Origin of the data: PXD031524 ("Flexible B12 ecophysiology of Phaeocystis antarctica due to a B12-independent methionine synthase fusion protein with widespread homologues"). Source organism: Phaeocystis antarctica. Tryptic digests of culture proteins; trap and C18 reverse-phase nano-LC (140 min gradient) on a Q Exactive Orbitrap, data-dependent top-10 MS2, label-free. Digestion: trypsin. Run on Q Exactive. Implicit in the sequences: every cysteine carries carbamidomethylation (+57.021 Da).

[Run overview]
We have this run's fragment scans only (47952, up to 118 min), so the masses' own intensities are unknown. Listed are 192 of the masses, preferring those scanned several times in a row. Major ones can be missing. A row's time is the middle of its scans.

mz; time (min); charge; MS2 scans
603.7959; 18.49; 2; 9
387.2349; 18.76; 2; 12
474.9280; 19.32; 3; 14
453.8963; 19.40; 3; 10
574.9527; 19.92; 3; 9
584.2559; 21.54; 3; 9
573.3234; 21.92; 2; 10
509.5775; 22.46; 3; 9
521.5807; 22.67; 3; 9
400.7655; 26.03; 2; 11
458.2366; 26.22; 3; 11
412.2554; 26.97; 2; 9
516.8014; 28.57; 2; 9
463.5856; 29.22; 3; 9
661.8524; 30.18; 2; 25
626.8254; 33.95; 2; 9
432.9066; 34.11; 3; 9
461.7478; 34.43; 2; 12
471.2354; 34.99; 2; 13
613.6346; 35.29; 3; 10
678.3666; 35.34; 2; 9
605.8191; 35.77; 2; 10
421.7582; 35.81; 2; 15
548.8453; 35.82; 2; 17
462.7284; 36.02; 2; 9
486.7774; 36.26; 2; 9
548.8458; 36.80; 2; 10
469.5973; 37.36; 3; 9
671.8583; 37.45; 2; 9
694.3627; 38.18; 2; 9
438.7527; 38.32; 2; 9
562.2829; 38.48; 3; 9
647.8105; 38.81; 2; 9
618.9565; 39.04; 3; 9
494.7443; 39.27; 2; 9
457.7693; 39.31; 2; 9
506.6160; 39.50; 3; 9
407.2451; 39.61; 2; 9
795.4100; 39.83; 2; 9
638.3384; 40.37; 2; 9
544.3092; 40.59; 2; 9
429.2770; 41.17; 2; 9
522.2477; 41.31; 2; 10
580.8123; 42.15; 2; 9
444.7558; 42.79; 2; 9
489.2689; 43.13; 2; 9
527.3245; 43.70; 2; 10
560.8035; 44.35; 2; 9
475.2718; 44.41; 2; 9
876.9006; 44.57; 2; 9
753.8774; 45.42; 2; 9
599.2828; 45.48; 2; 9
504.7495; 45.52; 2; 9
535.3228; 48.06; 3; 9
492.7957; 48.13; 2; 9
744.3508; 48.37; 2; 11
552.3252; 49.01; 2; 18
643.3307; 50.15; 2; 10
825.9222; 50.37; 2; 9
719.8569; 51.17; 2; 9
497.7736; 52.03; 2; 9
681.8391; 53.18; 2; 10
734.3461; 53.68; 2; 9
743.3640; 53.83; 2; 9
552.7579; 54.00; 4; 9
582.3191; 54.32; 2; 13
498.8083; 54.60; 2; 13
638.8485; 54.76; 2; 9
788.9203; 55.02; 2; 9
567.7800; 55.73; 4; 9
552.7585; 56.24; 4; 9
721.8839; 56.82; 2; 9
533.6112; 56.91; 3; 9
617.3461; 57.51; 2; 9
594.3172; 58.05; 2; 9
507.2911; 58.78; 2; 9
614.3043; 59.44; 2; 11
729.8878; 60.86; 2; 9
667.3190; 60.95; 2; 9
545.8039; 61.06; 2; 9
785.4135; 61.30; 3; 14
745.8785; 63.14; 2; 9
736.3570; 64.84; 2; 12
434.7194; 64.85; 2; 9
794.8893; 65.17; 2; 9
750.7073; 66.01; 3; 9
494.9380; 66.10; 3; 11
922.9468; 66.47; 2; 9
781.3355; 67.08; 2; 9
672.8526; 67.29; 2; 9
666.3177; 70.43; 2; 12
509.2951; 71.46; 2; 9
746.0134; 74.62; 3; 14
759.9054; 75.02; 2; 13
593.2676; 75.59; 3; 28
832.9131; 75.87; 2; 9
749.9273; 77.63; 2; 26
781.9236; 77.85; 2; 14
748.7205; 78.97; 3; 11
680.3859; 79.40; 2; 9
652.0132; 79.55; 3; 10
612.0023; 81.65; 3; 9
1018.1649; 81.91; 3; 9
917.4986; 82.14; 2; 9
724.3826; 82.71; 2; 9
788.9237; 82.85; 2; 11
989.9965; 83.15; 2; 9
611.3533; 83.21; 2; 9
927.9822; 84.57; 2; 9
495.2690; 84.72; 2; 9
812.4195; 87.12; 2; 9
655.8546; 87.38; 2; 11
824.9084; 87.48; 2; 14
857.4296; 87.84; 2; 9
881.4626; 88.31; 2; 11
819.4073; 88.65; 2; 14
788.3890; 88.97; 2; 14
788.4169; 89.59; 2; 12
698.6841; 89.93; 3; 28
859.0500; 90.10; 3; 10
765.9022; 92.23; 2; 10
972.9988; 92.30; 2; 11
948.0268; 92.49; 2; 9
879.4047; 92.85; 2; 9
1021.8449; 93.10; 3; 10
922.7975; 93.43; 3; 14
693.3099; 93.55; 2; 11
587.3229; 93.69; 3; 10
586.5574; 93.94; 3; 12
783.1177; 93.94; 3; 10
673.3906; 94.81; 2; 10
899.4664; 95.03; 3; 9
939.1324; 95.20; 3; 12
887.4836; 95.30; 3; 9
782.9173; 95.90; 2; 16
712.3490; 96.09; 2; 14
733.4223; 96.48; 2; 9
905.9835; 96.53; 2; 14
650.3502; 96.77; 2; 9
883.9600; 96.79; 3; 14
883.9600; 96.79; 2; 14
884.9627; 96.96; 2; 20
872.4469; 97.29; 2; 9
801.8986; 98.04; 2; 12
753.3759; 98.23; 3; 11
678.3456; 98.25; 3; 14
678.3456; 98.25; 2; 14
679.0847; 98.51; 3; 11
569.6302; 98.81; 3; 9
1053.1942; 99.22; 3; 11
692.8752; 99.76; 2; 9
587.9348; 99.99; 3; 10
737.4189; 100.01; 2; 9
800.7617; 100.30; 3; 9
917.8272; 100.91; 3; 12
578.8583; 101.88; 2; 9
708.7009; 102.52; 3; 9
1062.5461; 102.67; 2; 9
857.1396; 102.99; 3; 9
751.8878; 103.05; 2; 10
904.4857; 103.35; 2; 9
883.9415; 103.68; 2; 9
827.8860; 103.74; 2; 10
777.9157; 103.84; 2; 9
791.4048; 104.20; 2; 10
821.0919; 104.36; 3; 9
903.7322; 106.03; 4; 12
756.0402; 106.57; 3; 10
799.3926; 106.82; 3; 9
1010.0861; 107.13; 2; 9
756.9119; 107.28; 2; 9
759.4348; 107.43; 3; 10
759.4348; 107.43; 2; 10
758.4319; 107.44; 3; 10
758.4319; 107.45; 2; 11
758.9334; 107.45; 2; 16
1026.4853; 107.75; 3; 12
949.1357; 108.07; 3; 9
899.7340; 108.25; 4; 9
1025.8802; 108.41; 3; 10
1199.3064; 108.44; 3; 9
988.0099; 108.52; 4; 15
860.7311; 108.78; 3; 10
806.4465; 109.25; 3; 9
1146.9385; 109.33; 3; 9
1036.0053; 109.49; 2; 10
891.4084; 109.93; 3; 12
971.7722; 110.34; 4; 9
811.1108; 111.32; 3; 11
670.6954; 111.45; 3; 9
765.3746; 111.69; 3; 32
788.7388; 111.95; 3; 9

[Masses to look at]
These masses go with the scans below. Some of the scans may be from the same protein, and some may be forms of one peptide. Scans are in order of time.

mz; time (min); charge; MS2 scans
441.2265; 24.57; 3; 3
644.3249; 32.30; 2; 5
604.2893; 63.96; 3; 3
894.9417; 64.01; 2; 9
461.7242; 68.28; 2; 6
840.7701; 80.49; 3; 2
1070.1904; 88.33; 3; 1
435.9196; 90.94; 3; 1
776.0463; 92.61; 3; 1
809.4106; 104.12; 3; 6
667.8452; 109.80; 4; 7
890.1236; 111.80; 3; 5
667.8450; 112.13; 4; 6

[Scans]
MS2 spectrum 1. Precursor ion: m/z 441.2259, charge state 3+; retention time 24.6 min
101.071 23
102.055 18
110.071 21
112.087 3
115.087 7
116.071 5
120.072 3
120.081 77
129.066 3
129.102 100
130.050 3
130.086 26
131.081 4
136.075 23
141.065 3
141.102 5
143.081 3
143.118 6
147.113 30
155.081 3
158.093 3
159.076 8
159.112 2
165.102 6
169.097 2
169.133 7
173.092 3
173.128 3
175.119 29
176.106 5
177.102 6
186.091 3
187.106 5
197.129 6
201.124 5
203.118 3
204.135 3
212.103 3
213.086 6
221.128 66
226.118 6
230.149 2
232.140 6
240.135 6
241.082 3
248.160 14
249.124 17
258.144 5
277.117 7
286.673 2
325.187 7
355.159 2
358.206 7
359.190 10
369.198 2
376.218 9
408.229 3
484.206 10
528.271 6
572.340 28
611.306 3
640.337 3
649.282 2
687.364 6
Ranked matches:
1) TFEEKDPVQTK, 99%
Annotated peaks:
101.071 23 Imm-Q
102.055 18 Imm-E
110.071 21 ?
112.087 3 ?
115.087 7 ?
116.071 5 y2-NH3^2+
120.072 3 ?
120.081 77 Imm-F
129.066 3 ?
129.102 100 y1-H2O
130.050 3 ?
130.086 26 y1-NH3
131.081 4 ?
136.075 23 ?
141.065 3 ?
141.102 5 ?
143.081 3 ?
143.118 6 ?
147.113 30 y1
155.081 3 ?
158.093 3 ?
159.076 8 ?
159.112 2 ?
165.102 6 ?
169.097 2 ?
169.133 7 internal-PV-CO
173.092 3 ?
173.128 3 ?
175.119 29 ?
176.106 5 ?
177.102 6 ?
186.091 3 ?
187.106 5 ?
197.129 6 internal-PV
201.124 5 ?
203.118 3 ?
204.135 3 ?
212.103 3 ?
213.086 6 internal-DP
221.128 66 a2
226.118 6 ?
230.149 2 y2-H2O
232.140 6 ?
240.135 6 internal-EK-H2O
241.082 3 ?
248.160 14 y2
249.124 17 b2
258.144 5 internal-EK
277.117 7 internal-FE
286.673 2 y5^2+
325.187 7 internal-PVQ
355.159 2 ?
358.206 7 y3-H2O
359.190 10 y3-NH3
369.198 2 ?
376.218 9 y3
408.229 3 y7^2+
484.206 10 ?
528.271 6 y9-H2O^2+
572.340 28 y5
611.306 3 ?
640.337 3 ?
649.282 2 ?
687.364 6 y6

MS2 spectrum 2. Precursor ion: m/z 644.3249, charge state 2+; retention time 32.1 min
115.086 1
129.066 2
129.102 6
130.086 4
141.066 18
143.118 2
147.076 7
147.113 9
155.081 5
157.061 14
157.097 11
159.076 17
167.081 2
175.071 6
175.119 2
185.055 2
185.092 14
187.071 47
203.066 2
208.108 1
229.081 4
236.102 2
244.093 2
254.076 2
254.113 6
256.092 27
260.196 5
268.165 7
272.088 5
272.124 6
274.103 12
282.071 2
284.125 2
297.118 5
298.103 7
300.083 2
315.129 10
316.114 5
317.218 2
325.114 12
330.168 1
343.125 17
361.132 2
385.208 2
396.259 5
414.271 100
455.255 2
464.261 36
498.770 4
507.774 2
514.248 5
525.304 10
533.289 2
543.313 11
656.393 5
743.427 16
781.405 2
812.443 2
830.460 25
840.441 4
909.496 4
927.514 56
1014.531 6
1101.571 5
Ranked matches:
1) ADSSPSSIEPGLK, 99%
Annotated peaks:
115.086 1 ?
129.066 2 ?
129.102 6 y1-H2O
130.086 4 y1-NH3
141.066 18 ?
143.118 2 ?
147.076 7 internal-SS-CO
147.113 9 y1
155.081 5 internal-PG
157.061 14 internal-SS-H2O
157.097 11 internal-SP-CO
159.076 17 a2
167.081 2 internal-SP-H2O
175.071 6 internal-SS
175.119 2 ?
185.055 2 internal-DS-H2O
185.092 14 internal-SP
187.071 47 b2
203.066 2 internal-DS
208.108 1 ?
229.081 4 ?
236.102 2 ?
244.093 2 ?
254.076 2 ?
254.113 6 internal-SSP-H2O
256.092 27 b3-H2O
260.196 5 y2
268.165 7 internal-PGL
272.088 5 ?
272.124 6 internal-SSP
274.103 12 b3
282.071 2 ?
284.125 2 internal-EPG
297.118 5 ?
298.103 7 ?
300.083 2 ?
315.129 10 ?
316.114 5 ?
317.218 2 y3
325.114 12 ?
330.168 1 internal-SIE
343.125 17 b4-H2O
361.132 2 b4
385.208 2 internal-PSSI
396.259 5 y4-H2O
414.271 100 y4
455.255 2 y9-H2O^2+
464.261 36 y9^2+
498.770 4 y10-H2O^2+
507.774 2 y10^2+
514.248 5 internal-PSSIE
525.304 10 y5-H2O
533.289 2 ?
543.313 11 y5
656.393 5 y6
743.427 16 y7
781.405 2 ?
812.443 2 y8-H2O
830.460 25 y8
840.441 4 ?
909.496 4 y9-H2O
927.514 56 y9
1014.531 6 ?
1101.571 5 y11

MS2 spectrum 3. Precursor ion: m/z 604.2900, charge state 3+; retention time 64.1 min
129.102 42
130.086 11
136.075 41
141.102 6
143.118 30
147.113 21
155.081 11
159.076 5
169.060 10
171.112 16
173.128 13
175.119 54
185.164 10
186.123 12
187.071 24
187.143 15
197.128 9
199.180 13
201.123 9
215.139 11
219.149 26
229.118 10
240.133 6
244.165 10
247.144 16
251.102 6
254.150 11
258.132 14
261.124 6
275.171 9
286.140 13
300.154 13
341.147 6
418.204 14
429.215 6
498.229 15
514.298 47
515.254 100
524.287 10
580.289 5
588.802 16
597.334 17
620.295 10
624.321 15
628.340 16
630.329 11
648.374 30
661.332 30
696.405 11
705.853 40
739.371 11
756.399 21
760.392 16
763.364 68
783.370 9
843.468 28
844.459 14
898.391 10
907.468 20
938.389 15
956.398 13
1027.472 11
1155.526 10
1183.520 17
Ranked matches: unassigned

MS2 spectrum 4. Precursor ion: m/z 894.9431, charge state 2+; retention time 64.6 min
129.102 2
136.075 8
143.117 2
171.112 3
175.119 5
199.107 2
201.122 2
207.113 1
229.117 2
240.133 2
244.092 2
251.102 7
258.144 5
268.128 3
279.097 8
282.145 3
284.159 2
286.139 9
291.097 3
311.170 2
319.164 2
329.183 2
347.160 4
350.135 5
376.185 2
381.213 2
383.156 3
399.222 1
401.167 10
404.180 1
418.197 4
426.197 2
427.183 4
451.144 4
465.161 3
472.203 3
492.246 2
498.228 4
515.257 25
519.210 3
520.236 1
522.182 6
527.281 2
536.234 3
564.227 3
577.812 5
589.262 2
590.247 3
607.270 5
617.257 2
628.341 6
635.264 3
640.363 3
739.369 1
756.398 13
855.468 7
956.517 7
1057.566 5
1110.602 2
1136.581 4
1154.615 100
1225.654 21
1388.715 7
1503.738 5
Ranked matches:
1) DGIDYAPTTVQLPGGER, 99%
Annotated peaks:
129.102 2 ?
136.075 8 Imm-Y
143.117 2 internal-GI-CO
171.112 3 internal-GI
175.119 5 y1
199.107 2 internal-PT
201.122 2 internal-TV
207.113 1 ?
229.117 2 internal-ID
240.133 2 ?
244.092 2 internal-GGE
251.102 7 internal-DY-CO
258.144 5 a3
268.128 3 b3-H2O
279.097 8 internal-DY
282.145 3 ?
284.159 2 ?
286.139 9 b3
291.097 3 ?
311.170 2 internal-TVQ-H2O
319.164 2 ?
329.183 2 internal-TVQ
347.160 4 ?
350.135 5 internal-DYA
376.185 2 ?
381.213 2 ?
383.156 3 b4-H2O
399.222 1 internal-PTTV
401.167 10 b4
404.180 1 ?
418.197 4 ?
426.197 2 ?
427.183 4 ?
451.144 4 ?
465.161 3 ?
472.203 3 ?
492.246 2 ?
498.228 4 y5-NH3
515.257 25 y5
519.210 3 ?
520.236 1 ?
522.182 6 ?
527.281 2 internal-PTTVQ
536.234 3 a5
564.227 3 b5
577.812 5 y11^2+
589.262 2 ?
590.247 3 ?
607.270 5 a6
617.257 2 b6-H2O
628.341 6 y6
635.264 3 b6
640.363 3 internal-PTTVQL
739.369 1 y7-NH3
756.398 13 y7
855.468 7 y8
956.517 7 y9
1057.566 5 y10
1110.602 2 ?
1136.581 4 ?
1154.615 100 y11
1225.654 21 y12
1388.715 7 y13
1503.738 5 y14

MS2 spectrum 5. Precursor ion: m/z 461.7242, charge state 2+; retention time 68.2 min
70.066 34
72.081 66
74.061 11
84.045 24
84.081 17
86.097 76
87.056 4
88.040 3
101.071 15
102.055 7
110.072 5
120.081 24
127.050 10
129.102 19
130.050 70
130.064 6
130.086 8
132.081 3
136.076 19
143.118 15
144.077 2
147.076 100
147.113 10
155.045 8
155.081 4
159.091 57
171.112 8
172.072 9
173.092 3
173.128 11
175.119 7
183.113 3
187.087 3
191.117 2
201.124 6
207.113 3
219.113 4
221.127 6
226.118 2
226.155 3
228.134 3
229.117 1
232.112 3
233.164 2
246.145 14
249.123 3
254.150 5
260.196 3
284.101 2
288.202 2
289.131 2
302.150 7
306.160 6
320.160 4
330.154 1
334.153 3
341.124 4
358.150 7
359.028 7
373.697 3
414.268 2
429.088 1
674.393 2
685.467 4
Ranked matches:
1) GNWFATVQ, 85%
Annotated peaks:
70.066 34 ?
72.081 66 Imm-V
74.061 11 Imm-T
84.045 24 Imm-Q-NH3
84.081 17 ?
86.097 76 ?
87.056 4 Imm-N
88.040 3 ?
101.071 15 Imm-Q
102.055 7 ?
110.072 5 ?
120.081 24 Imm-F
127.050 10 ?
129.102 19 ?
130.050 70 y1-NH3
130.064 6 ?
130.086 8 ?
132.081 3 ?
136.076 19 ?
143.118 15 ?
144.077 2 a2
147.076 100 y1
147.113 10 ?
155.045 8 b2-NH3
155.081 4 internal-AT-H2O
159.091 57 Imm-W
171.112 8 ?
172.072 9 b2
173.092 3 internal-AT
173.128 11 internal-TV-CO
175.119 7 ?
183.113 3 internal-TV-H2O
187.087 3 ?
191.117 2 internal-FA-CO
201.124 6 internal-TV
207.113 3 ?
219.113 4 internal-FA
221.127 6 ?
226.118 2 ?
226.155 3 ?
228.134 3 y2-H2O
229.117 1 y2-NH3
232.112 3 ?
233.164 2 ?
246.145 14 y2
249.123 3 ?
254.150 5 ?
260.196 3 ?
284.101 2 ?
288.202 2 ?
289.131 2 ?
302.150 7 internal-FAT-H2O
306.160 6 internal-WF-CO
320.160 4 internal-FAT
330.154 1 a3
334.153 3 internal-WF
341.124 4 b3-NH3
358.150 7 b3
359.028 7 ?
373.697 3 ?
414.268 2 ?
429.088 1 ?
674.393 2 ?
685.467 4 ?

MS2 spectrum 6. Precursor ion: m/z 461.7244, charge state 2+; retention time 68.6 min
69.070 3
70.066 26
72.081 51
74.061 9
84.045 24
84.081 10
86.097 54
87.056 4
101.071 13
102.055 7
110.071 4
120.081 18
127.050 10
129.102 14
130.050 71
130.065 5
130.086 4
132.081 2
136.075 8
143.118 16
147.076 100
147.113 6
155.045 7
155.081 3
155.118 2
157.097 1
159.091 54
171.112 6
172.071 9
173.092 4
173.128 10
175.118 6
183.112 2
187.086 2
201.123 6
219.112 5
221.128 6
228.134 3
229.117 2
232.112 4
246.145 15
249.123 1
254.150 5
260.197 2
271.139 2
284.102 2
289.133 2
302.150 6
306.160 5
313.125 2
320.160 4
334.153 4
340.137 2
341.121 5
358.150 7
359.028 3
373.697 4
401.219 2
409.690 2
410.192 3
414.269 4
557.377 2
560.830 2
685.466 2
The same precursor as scan 5 and at about the same time. The peaks in common include that scan's b2, b3, y1 and y2.
Ranked matches:
1) GNWFATVQ, 80%
Annotated peaks:
69.070 3 ?
70.066 26 ?
72.081 51 Imm-V
74.061 9 Imm-T
84.045 24 Imm-Q-NH3
84.081 10 ?
86.097 54 ?
87.056 4 Imm-N
101.071 13 Imm-Q
102.055 7 ?
110.071 4 ?
120.081 18 Imm-F
127.050 10 ?
129.102 14 ?
130.050 71 y1-NH3
130.065 5 ?
130.086 4 ?
132.081 2 ?
136.075 8 ?
143.118 16 ?
147.076 100 y1
147.113 6 ?
155.045 7 b2-NH3
155.081 3 internal-AT-H2O
155.118 2 ?
157.097 1 ?
159.091 54 Imm-W
171.112 6 ?
172.071 9 b2
173.092 4 internal-AT
173.128 10 internal-TV-CO
175.118 6 ?
183.112 2 internal-TV-H2O
187.086 2 ?
201.123 6 internal-TV
219.112 5 internal-FA
221.128 6 ?
228.134 3 y2-H2O
229.117 2 y2-NH3
232.112 4 ?
246.145 15 y2
249.123 1 ?
254.150 5 ?
260.197 2 ?
271.139 2 ?
284.102 2 ?
289.133 2 ?
302.150 6 internal-FAT-H2O
306.160 5 internal-WF-CO
313.125 2 ?
320.160 4 internal-FAT
334.153 4 internal-WF
340.137 2 b3-H2O
341.121 5 b3-NH3
358.150 7 b3
359.028 3 ?
373.697 4 ?
401.219 2 ?
409.690 2 ?
410.192 3 ?
414.269 4 ?
557.377 2 ?
560.830 2 ?
685.466 2 ?

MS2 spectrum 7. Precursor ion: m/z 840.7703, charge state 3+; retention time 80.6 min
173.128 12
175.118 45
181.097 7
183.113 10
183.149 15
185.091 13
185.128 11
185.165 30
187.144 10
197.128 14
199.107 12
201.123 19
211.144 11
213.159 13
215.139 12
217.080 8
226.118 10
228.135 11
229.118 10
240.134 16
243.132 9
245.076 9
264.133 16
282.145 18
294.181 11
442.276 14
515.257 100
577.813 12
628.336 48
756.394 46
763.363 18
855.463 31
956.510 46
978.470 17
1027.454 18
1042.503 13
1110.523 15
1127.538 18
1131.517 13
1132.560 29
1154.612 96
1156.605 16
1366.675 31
Against scan 4, the neutral mass is about 731.42 Da heavier. The peaks in common include that scan's y1, y5, y6, y7, y8, y9, y11 and y11^2+. Shifted by that mass: that scan's b6 to 1366.675 (b12 here).
Ranked matches:
1) LTFIEKDGIDYAPTTVQLPGGER, 90%
Annotated peaks:
173.128 12 internal-TV-CO
175.118 45 y1
181.097 7 y3^2+
183.113 10 internal-TV-H2O
183.149 15 internal-LP-CO
185.091 13 ?
185.128 11 ?
185.165 30 ?
187.144 10 a2
197.128 14 b2-H2O
199.107 12 internal-PT
201.123 19 internal-TV
211.144 11 internal-LP
213.159 13 ?
215.139 12 b2
217.080 8 ?
226.118 10 ?
228.135 11 internal-VQ
229.118 10 internal-ID
240.134 16 ?
243.132 9 internal-IE
245.076 9 ?
264.133 16 ?
282.145 18 ?
294.181 11 ?
442.276 14 ?
515.257 100 y5
577.813 12 y11^2+
628.336 48 y6
756.394 46 y7
763.363 18 ?
855.463 31 y8
956.510 46 y9
978.470 17 ?
1027.454 18 ?
1042.503 13 ?
1110.523 15 ?
1127.538 18 ?
1131.517 13 ?
1132.560 29 ?
1154.612 96 y11
1156.605 16 ?
1366.675 31 b12

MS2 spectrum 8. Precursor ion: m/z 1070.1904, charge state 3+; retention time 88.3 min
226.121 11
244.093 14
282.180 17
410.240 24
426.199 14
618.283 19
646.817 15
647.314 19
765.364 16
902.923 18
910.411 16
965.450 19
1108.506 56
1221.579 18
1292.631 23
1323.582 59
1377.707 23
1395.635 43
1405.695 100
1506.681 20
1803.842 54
Ranked matches:
1) GRGTTTGYDQAIALPALQAGGDESLFNENNK, 90%
Annotated peaks:
226.121 11 ?
244.093 14 internal-DQ
282.180 17 internal-ALP
410.240 24 internal-PALQ
426.199 14 ?
618.283 19 y5
646.817 15 b13^2+
647.314 19 b13^2+ iso1
765.364 16 y6
902.923 18 ?
910.411 16 ?
965.450 19 y8
1108.506 56 b11
1221.579 18 b12
1292.631 23 b13
1323.582 59 y12
1377.707 23 a14
1395.635 43 ?
1405.695 100 b14
1506.681 20 ?
1803.842 54 y17

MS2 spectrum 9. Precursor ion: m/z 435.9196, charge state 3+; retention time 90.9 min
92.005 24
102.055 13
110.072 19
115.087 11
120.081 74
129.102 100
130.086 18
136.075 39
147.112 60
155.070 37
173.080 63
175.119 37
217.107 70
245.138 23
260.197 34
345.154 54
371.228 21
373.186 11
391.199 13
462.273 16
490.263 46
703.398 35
Ranked matches:
1) KFDVLGGSIELK, 90%
Annotated peaks:
92.005 24 ?
102.055 13 Imm-E
110.072 19 ?
115.087 11 ?
120.081 74 Imm-F
129.102 100 y1-H2O
130.086 18 y1-NH3
136.075 39 ?
147.112 60 y1
155.070 37 ?
173.080 63 ?
175.119 37 ?
217.107 70 ?
245.138 23 ?
260.197 34 y2
345.154 54 ?
371.228 21 y3-H2O
373.186 11 b3-H2O
391.199 13 b3
462.273 16 a4
490.263 46 b4
703.398 35 y7

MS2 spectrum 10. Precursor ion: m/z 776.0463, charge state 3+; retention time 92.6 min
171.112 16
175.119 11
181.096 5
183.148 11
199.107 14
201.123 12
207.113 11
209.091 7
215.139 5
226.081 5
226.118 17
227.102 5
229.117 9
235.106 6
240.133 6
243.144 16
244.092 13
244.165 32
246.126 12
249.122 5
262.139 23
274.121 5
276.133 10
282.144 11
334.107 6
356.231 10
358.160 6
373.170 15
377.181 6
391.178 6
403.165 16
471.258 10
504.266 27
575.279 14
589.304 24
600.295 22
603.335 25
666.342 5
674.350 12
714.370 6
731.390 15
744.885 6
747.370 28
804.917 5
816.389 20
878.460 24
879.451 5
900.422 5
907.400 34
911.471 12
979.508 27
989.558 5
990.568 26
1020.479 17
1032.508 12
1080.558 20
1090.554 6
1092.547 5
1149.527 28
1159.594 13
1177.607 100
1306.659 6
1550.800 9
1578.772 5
Ranked matches:
1) NKIDEFCLEPTTFQVLEDK, 99%
Annotated peaks:
171.112 16 internal-PT-CO
175.119 11 ?
181.096 5 internal-PT-H2O
183.148 11 ?
199.107 14 internal-PT
201.123 12 internal-ID-CO
207.113 11 ?
209.091 7 internal-EP-H2O
215.139 5 ?
226.081 5 ?
226.118 17 b2-NH3
227.102 5 internal-EP
229.117 9 internal-ID
235.106 6 ?
240.133 6 ?
243.144 16 b2
244.092 13 ?
244.165 32 ?
246.126 12 internal-CL-CO
249.122 5 internal-TF
262.139 23 y2
274.121 5 internal-CL
276.133 10 internal-FQ
282.144 11 ?
334.107 6 ?
356.231 10 b3
358.160 6 internal-IDE
373.170 15 y3-H2O
377.181 6 internal-TFQ
391.178 6 y3
403.165 16 internal-CLE
471.258 10 b4
504.266 27 y4
575.279 14 internal-PTTFQ
589.304 24 y10^2+
600.295 22 b5
603.335 25 y5
666.342 5 ?
674.350 12 internal-PTTFQV
714.370 6 y6-NH3
731.390 15 y6
744.885 6 ?
747.370 28 b6
804.917 5 ?
816.389 20 ?
878.460 24 y7
879.451 5 ?
900.422 5 ?
907.400 34 b7
911.471 12 ?
979.508 27 y8
989.558 5 ?
990.568 26 ?
1020.479 17 b8
1032.508 12 ?
1080.558 20 y9
1090.554 6 ?
1092.547 5 ?
1149.527 28 b9
1159.594 13 y10-H2O
1177.607 100 y10
1306.659 6 y11
1550.800 9 ?
1578.772 5 ?

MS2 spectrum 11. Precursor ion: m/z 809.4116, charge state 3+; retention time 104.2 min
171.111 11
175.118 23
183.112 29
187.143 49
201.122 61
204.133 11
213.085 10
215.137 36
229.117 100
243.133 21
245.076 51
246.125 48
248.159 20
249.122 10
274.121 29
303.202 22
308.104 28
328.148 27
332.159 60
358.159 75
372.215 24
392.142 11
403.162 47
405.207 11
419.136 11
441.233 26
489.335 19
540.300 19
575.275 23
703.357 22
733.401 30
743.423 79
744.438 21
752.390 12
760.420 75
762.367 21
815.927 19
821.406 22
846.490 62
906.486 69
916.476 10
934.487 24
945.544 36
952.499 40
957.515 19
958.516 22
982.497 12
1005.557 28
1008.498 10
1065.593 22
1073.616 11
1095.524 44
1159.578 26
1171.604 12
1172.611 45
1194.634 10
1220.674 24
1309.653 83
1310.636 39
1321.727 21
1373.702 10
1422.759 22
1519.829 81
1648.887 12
Ranked matches:
1) IDEFCLEPTTFQVLEDKLTK, 99%
Annotated peaks:
171.111 11 ?
175.118 23 ?
183.112 29 ?
187.143 49 ?
201.122 61 a2
204.133 11 ?
213.085 10 ?
215.137 36 ?
229.117 100 b2
243.133 21 ?
245.076 51 ?
246.125 48 ?
248.159 20 y2
249.122 10 ?
274.121 29 ?
303.202 22 ?
308.104 28 ?
328.148 27 internal-EPT
332.159 60 ?
358.159 75 b3
372.215 24 ?
392.142 11 internal-DEF
403.162 47 internal-CLE
405.207 11 ?
419.136 11 ?
441.233 26 internal-LEPT
489.335 19 y4
540.300 19 ?
575.275 23 internal-PTTFQ
703.357 22 ?
733.401 30 y6
743.423 79 ?
744.438 21 ?
752.390 12 ?
760.420 75 y13^2+
762.367 21 ?
815.927 19 y14-H2O^2+
821.406 22 ?
846.490 62 y7
906.486 69 ?
916.476 10 ?
934.487 24 ?
945.544 36 y8
952.499 40 y16-H2O^2+
957.515 19 ?
958.516 22 ?
982.497 12 ?
1005.557 28 ?
1008.498 10 ?
1065.593 22 ?
1073.616 11 y9
1095.524 44 ?
1159.578 26 ?
1171.604 12 ?
1172.611 45 ?
1194.634 10 ?
1220.674 24 y10
1309.653 83 ?
1310.636 39 ?
1321.727 21 y11
1373.702 10 ?
1422.759 22 y12
1519.829 81 y13
1648.887 12 y14

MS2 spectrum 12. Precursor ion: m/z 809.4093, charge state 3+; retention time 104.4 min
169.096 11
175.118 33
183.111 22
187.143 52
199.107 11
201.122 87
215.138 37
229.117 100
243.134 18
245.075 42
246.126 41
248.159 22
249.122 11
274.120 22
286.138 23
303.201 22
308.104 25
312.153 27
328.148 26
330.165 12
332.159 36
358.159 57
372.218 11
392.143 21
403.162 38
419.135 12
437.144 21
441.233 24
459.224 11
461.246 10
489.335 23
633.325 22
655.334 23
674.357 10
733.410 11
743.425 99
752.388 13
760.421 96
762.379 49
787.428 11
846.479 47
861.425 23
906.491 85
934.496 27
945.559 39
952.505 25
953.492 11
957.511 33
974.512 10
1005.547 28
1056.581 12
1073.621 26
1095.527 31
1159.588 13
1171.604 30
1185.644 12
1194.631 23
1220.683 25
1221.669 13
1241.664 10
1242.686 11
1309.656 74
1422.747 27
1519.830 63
Same precursor as scan 11 and at about the same time. The peaks in common include that scan's y4, y6, y7, y8, y9, y10, y13 and y13^2+.
Ranked matches:
1) IDEFCLEPTTFQVLEDKLTK, 99%
Annotated peaks:
169.096 11 ?
175.118 33 ?
183.111 22 ?
187.143 52 ?
199.107 11 ?
201.122 87 a2
215.138 37 ?
229.117 100 b2
243.134 18 ?
245.075 42 ?
246.126 41 ?
248.159 22 y2
249.122 11 ?
274.120 22 ?
286.138 23 ?
303.201 22 ?
308.104 25 ?
312.153 27 ?
328.148 26 internal-EPT
330.165 12 a3
332.159 36 ?
358.159 57 b3
372.218 11 ?
392.143 21 internal-DEF
403.162 38 internal-CLE
419.135 12 internal-EFC-H2O
437.144 21 internal-EFC
441.233 24 internal-LEPT
459.224 11 ?
461.246 10 ?
489.335 23 y4
633.325 22 ?
655.334 23 ?
674.357 10 ?
733.410 11 y6
743.425 99 ?
752.388 13 ?
760.421 96 y13^2+
762.379 49 ?
787.428 11 ?
846.479 47 y7
861.425 23 ?
906.491 85 ?
934.496 27 ?
945.559 39 y8
952.505 25 ?
953.492 11 ?
957.511 33 ?
974.512 10 ?
1005.547 28 ?
1056.581 12 y9-NH3
1073.621 26 y9
1095.527 31 ?
1159.588 13 ?
1171.604 30 ?
1185.644 12 ?
1194.631 23 ?
1220.683 25 y10
1221.669 13 ?
1241.664 10 ?
1242.686 11 ?
1309.656 74 ?
1422.747 27 ?
1519.830 63 y13

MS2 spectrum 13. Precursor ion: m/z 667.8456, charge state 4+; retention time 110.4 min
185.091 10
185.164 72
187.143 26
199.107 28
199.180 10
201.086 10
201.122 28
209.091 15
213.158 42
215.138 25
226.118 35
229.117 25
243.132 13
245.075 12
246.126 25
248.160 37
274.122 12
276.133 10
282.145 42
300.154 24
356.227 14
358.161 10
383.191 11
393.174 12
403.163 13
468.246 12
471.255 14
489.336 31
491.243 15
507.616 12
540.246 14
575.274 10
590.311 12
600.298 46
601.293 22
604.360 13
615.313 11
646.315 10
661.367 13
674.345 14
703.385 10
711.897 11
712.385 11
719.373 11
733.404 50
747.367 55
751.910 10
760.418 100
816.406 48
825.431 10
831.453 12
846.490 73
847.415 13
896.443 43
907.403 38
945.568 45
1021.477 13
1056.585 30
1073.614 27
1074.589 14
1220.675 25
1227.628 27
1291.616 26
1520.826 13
Against scan 11, the neutral mass is about 242.14 Da heavier. The peaks in common include scan 11's y2, y4, y6, y7, y9, y10 and y13^2+. Moved by the same mass: that scan's b2 to 471.255 (b4 here), b3 to 600.298 (b5 here).
Ranked matches:
1) NKIDEFCLEPTTFQVLEDKLTK, 99%
Annotated peaks:
185.091 10 ?
185.164 72 internal-VL-CO
187.143 26 internal-LT-CO
199.107 28 internal-PT
199.180 10 ?
201.086 10 ?
201.122 28 internal-ID-CO
209.091 15 ?
213.158 42 internal-VL
215.138 25 internal-LT
226.118 35 b2-NH3
229.117 25 internal-ID
243.132 13 internal-LE
245.075 12 internal-DE
246.126 25 internal-CL-CO
248.160 37 y2
274.122 12 internal-CL
276.133 10 internal-FQ
282.145 42 internal-PTT-H2O
300.154 24 internal-PTT
356.227 14 b3
358.161 10 internal-IDE
383.191 11 ?
393.174 12 ?
403.163 13 internal-CLE
468.246 12 ?
471.255 14 b4
489.336 31 y4
491.243 15 ?
507.616 12 ?
540.246 14 ?
575.274 10 b9^2+
590.311 12 ?
600.298 46 b5
601.293 22 ?
604.360 13 y5
615.313 11 ?
646.315 10 ?
661.367 13 y11^2+
674.345 14 internal-PTTFQV
703.385 10 y12-NH3^2+
711.897 11 y12^2+
712.385 11 ?
719.373 11 a6
733.404 50 y6
747.367 55 b6
751.910 10 y13-NH3^2+
760.418 100 y13^2+
816.406 48 ?
825.431 10 ?
831.453 12 ?
846.490 73 y7
847.415 13 ?
896.443 43 ?
907.403 38 b7
945.568 45 y8
1021.477 13 ?
1056.585 30 y9-NH3
1073.614 27 y9
1074.589 14 ?
1220.675 25 y10
1227.628 27 ?
1291.616 26 ?
1520.826 13 ?

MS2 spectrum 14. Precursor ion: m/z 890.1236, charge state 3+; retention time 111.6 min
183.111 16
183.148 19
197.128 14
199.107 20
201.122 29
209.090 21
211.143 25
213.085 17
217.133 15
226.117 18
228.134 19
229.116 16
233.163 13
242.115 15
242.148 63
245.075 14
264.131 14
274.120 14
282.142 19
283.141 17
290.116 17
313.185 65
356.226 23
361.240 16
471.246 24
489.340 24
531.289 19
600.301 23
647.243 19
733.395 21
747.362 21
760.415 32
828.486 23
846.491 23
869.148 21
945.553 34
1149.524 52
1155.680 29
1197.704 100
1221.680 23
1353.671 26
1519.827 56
Same neutral mass as scan 13, in a different charge state. Shared peaks include scan 13's b4, b5, b6, y4, y6, y7, y8 and y13^2+.
Ranked matches:
1) NKIDEFCLEPTTFQVLEDKLTK, 90%
Annotated peaks:
183.111 16 ?
183.148 19 ?
197.128 14 ?
199.107 20 ?
201.122 29 ?
209.090 21 ?
211.143 25 ?
213.085 17 ?
217.133 15 ?
226.117 18 b2-NH3
228.134 19 ?
229.116 16 ?
233.163 13 ?
242.115 15 ?
242.148 63 ?
245.075 14 ?
264.131 14 ?
274.120 14 ?
282.142 19 ?
283.141 17 ?
290.116 17 ?
313.185 65 ?
356.226 23 b3
361.240 16 y3
471.246 24 b4
489.340 24 y4
531.289 19 ?
600.301 23 b5
647.243 19 ?
733.395 21 y6
747.362 21 b6
760.415 32 y13^2+
828.486 23 y7-H2O
846.491 23 y7
869.148 21 ?
945.553 34 y8
1149.524 52 b9
1155.680 29 ?
1197.704 100 ?
1221.680 23 ?
1353.671 26 ?
1519.827 56 y13

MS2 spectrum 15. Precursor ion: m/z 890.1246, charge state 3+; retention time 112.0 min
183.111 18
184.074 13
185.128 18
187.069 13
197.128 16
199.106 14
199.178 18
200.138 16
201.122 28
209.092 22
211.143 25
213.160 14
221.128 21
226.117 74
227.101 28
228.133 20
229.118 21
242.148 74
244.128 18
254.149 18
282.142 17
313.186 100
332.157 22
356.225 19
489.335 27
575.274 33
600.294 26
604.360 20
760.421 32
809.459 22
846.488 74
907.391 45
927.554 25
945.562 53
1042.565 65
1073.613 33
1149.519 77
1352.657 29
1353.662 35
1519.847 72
Same neutral mass as scan 13, in a different charge state, but 2 min later. Shared peaks include that scan's b7, b9^2+, y4, y5, y7, y8, y9 and y13^2+.
Ranked matches:
1) NKIDEFCLEPTTFQVLEDKLTK, 90%
Annotated peaks:
183.111 18 ?
184.074 13 ?
185.128 18 ?
187.069 13 ?
197.128 16 ?
199.106 14 internal-PT
199.178 18 ?
200.138 16 internal-QV-CO
201.122 28 internal-ID-CO
209.092 22 internal-EP-H2O
211.143 25 ?
213.160 14 internal-VL
221.128 21 ?
226.117 74 b2-NH3
227.101 28 internal-EP
228.133 20 internal-QV
229.118 21 internal-ID
242.148 74 ?
244.128 18 internal-DK
254.149 18 ?
282.142 17 ?
313.186 100 ?
332.157 22 ?
356.225 19 b3
489.335 27 y4
575.274 33 b9^2+
600.294 26 b5
604.360 20 y5
760.421 32 y13^2+
809.459 22 ?
846.488 74 y7
907.391 45 b7
927.554 25 y8-H2O
945.562 53 y8
1042.565 65 ?
1073.613 33 y9
1149.519 77 b9
1352.657 29 ?
1353.662 35 ?
1519.847 72 y13

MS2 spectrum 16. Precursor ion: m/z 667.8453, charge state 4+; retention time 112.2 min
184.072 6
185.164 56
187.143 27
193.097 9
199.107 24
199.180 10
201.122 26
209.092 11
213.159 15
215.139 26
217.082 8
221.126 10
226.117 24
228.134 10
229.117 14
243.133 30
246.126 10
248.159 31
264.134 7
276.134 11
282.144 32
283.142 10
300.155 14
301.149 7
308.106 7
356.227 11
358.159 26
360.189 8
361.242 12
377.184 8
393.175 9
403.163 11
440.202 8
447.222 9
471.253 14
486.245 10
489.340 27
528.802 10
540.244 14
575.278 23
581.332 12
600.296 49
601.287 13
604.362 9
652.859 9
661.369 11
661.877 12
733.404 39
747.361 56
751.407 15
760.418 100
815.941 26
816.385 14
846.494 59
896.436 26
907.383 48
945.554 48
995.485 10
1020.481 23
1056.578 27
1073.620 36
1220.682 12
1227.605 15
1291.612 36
Same neutral mass as scan 15, in a different charge state and at about the same time. The peaks in common include that scan's b5, b7, y4, y5, y7, y8, y9 and y13^2+.
Ranked matches:
1) NKIDEFCLEPTTFQVLEDKLTK, 99%
Annotated peaks:
184.072 6 ?
185.164 56 internal-VL-CO
187.143 27 internal-LT-CO
193.097 9 ?
199.107 24 internal-PT
199.180 10 ?
201.122 26 internal-ID-CO
209.092 11 ?
213.159 15 internal-VL
215.139 26 internal-LT
217.082 8 ?
221.126 10 ?
226.117 24 b2-NH3
228.134 10 internal-QV
229.117 14 internal-ID
243.133 30 internal-LE
246.126 10 ?
248.159 31 y2
264.134 7 ?
276.134 11 internal-FQ
282.144 32 internal-PTT-H2O
283.142 10 ?
300.155 14 internal-PTT
301.149 7 ?
308.106 7 internal-FC
356.227 11 b3
358.159 26 internal-IDE
360.189 8 ?
361.242 12 y3
377.184 8 ?
393.175 9 ?
403.163 11 internal-CLE
440.202 8 ?
447.222 9 internal-PTTF
471.253 14 b4
486.245 10 ?
489.340 27 y4
528.802 10 y9-NH3^2+
540.244 14 ?
575.278 23 internal-PTTFQ
581.332 12 ?
600.296 49 b5
601.287 13 ?
604.362 9 y5
652.859 9 y11-NH3^2+
661.369 11 y11^2+
661.877 12 y11^2+ iso1
733.404 39 y6
747.361 56 b6
751.407 15 y13-H2O^2+
760.418 100 y13^2+
815.941 26 y14-H2O^2+
816.385 14 ?
846.494 59 y7
896.436 26 ?
907.383 48 b7
945.554 48 y8
995.485 10 ?
1020.481 23 b8
1056.578 27 y9-NH3
1073.620 36 y9
1220.682 12 y10
1227.605 15 ?
1291.612 36 ?

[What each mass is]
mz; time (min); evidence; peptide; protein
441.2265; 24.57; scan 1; TFEEKDPVQTK; PDZ domain-containing protein (A0A7S0DYT5)
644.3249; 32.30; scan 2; ADSSPSSIEPGLK; Uncharacterized protein (A0A7S0EMT2)
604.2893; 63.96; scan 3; not assigned; -
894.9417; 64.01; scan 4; DGIDYAPTTVQLPGGER; Uncharacterized protein (A0A7S0EMT2)
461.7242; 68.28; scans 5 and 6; GNWFATVQ; Uncharacterized protein (A0A7S0EMT2)
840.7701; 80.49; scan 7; LTFIEKDGIDYAPTTVQLPGGER; Uncharacterized protein (A0A7S0EMT2)
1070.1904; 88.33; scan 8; GRGTTTGYDQAIALPALQAGGDESLFNENNK; Uncharacterized protein (A0A7S0EMT2)
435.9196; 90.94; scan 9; KFDVLGGSIELK; Uncharacterized protein (A0A7S0EMT2)
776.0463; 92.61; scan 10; NKIDEFCLEPTTFQVLEDK; Uncharacterized protein (A0A7S0EMT2)
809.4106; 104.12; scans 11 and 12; IDEFCLEPTTFQVLEDKLTK; Uncharacterized protein (A0A7S0EMT2)
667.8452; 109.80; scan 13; NKIDEFCLEPTTFQVLEDKLTK; Uncharacterized protein (A0A7S0EMT2)
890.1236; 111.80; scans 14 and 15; NKIDEFCLEPTTFQVLEDKLTK; Uncharacterized protein (A0A7S0EMT2)
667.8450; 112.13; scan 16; NKIDEFCLEPTTFQVLEDKLTK; Uncharacterized protein (A0A7S0EMT2)

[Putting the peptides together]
- Scans 2, 4, 5, 7, 8, 9, 10, 11, 12, 13, 14, 15 and 16: 9 peptides of Uncharacterized protein (PANT1444_LOCUS10839, A0A7S0EMT2). These scans cover residues 115-136, 170-192, 206-218, 238-280 and 317-324 of its 324 residues. Scan 6 may belong here too.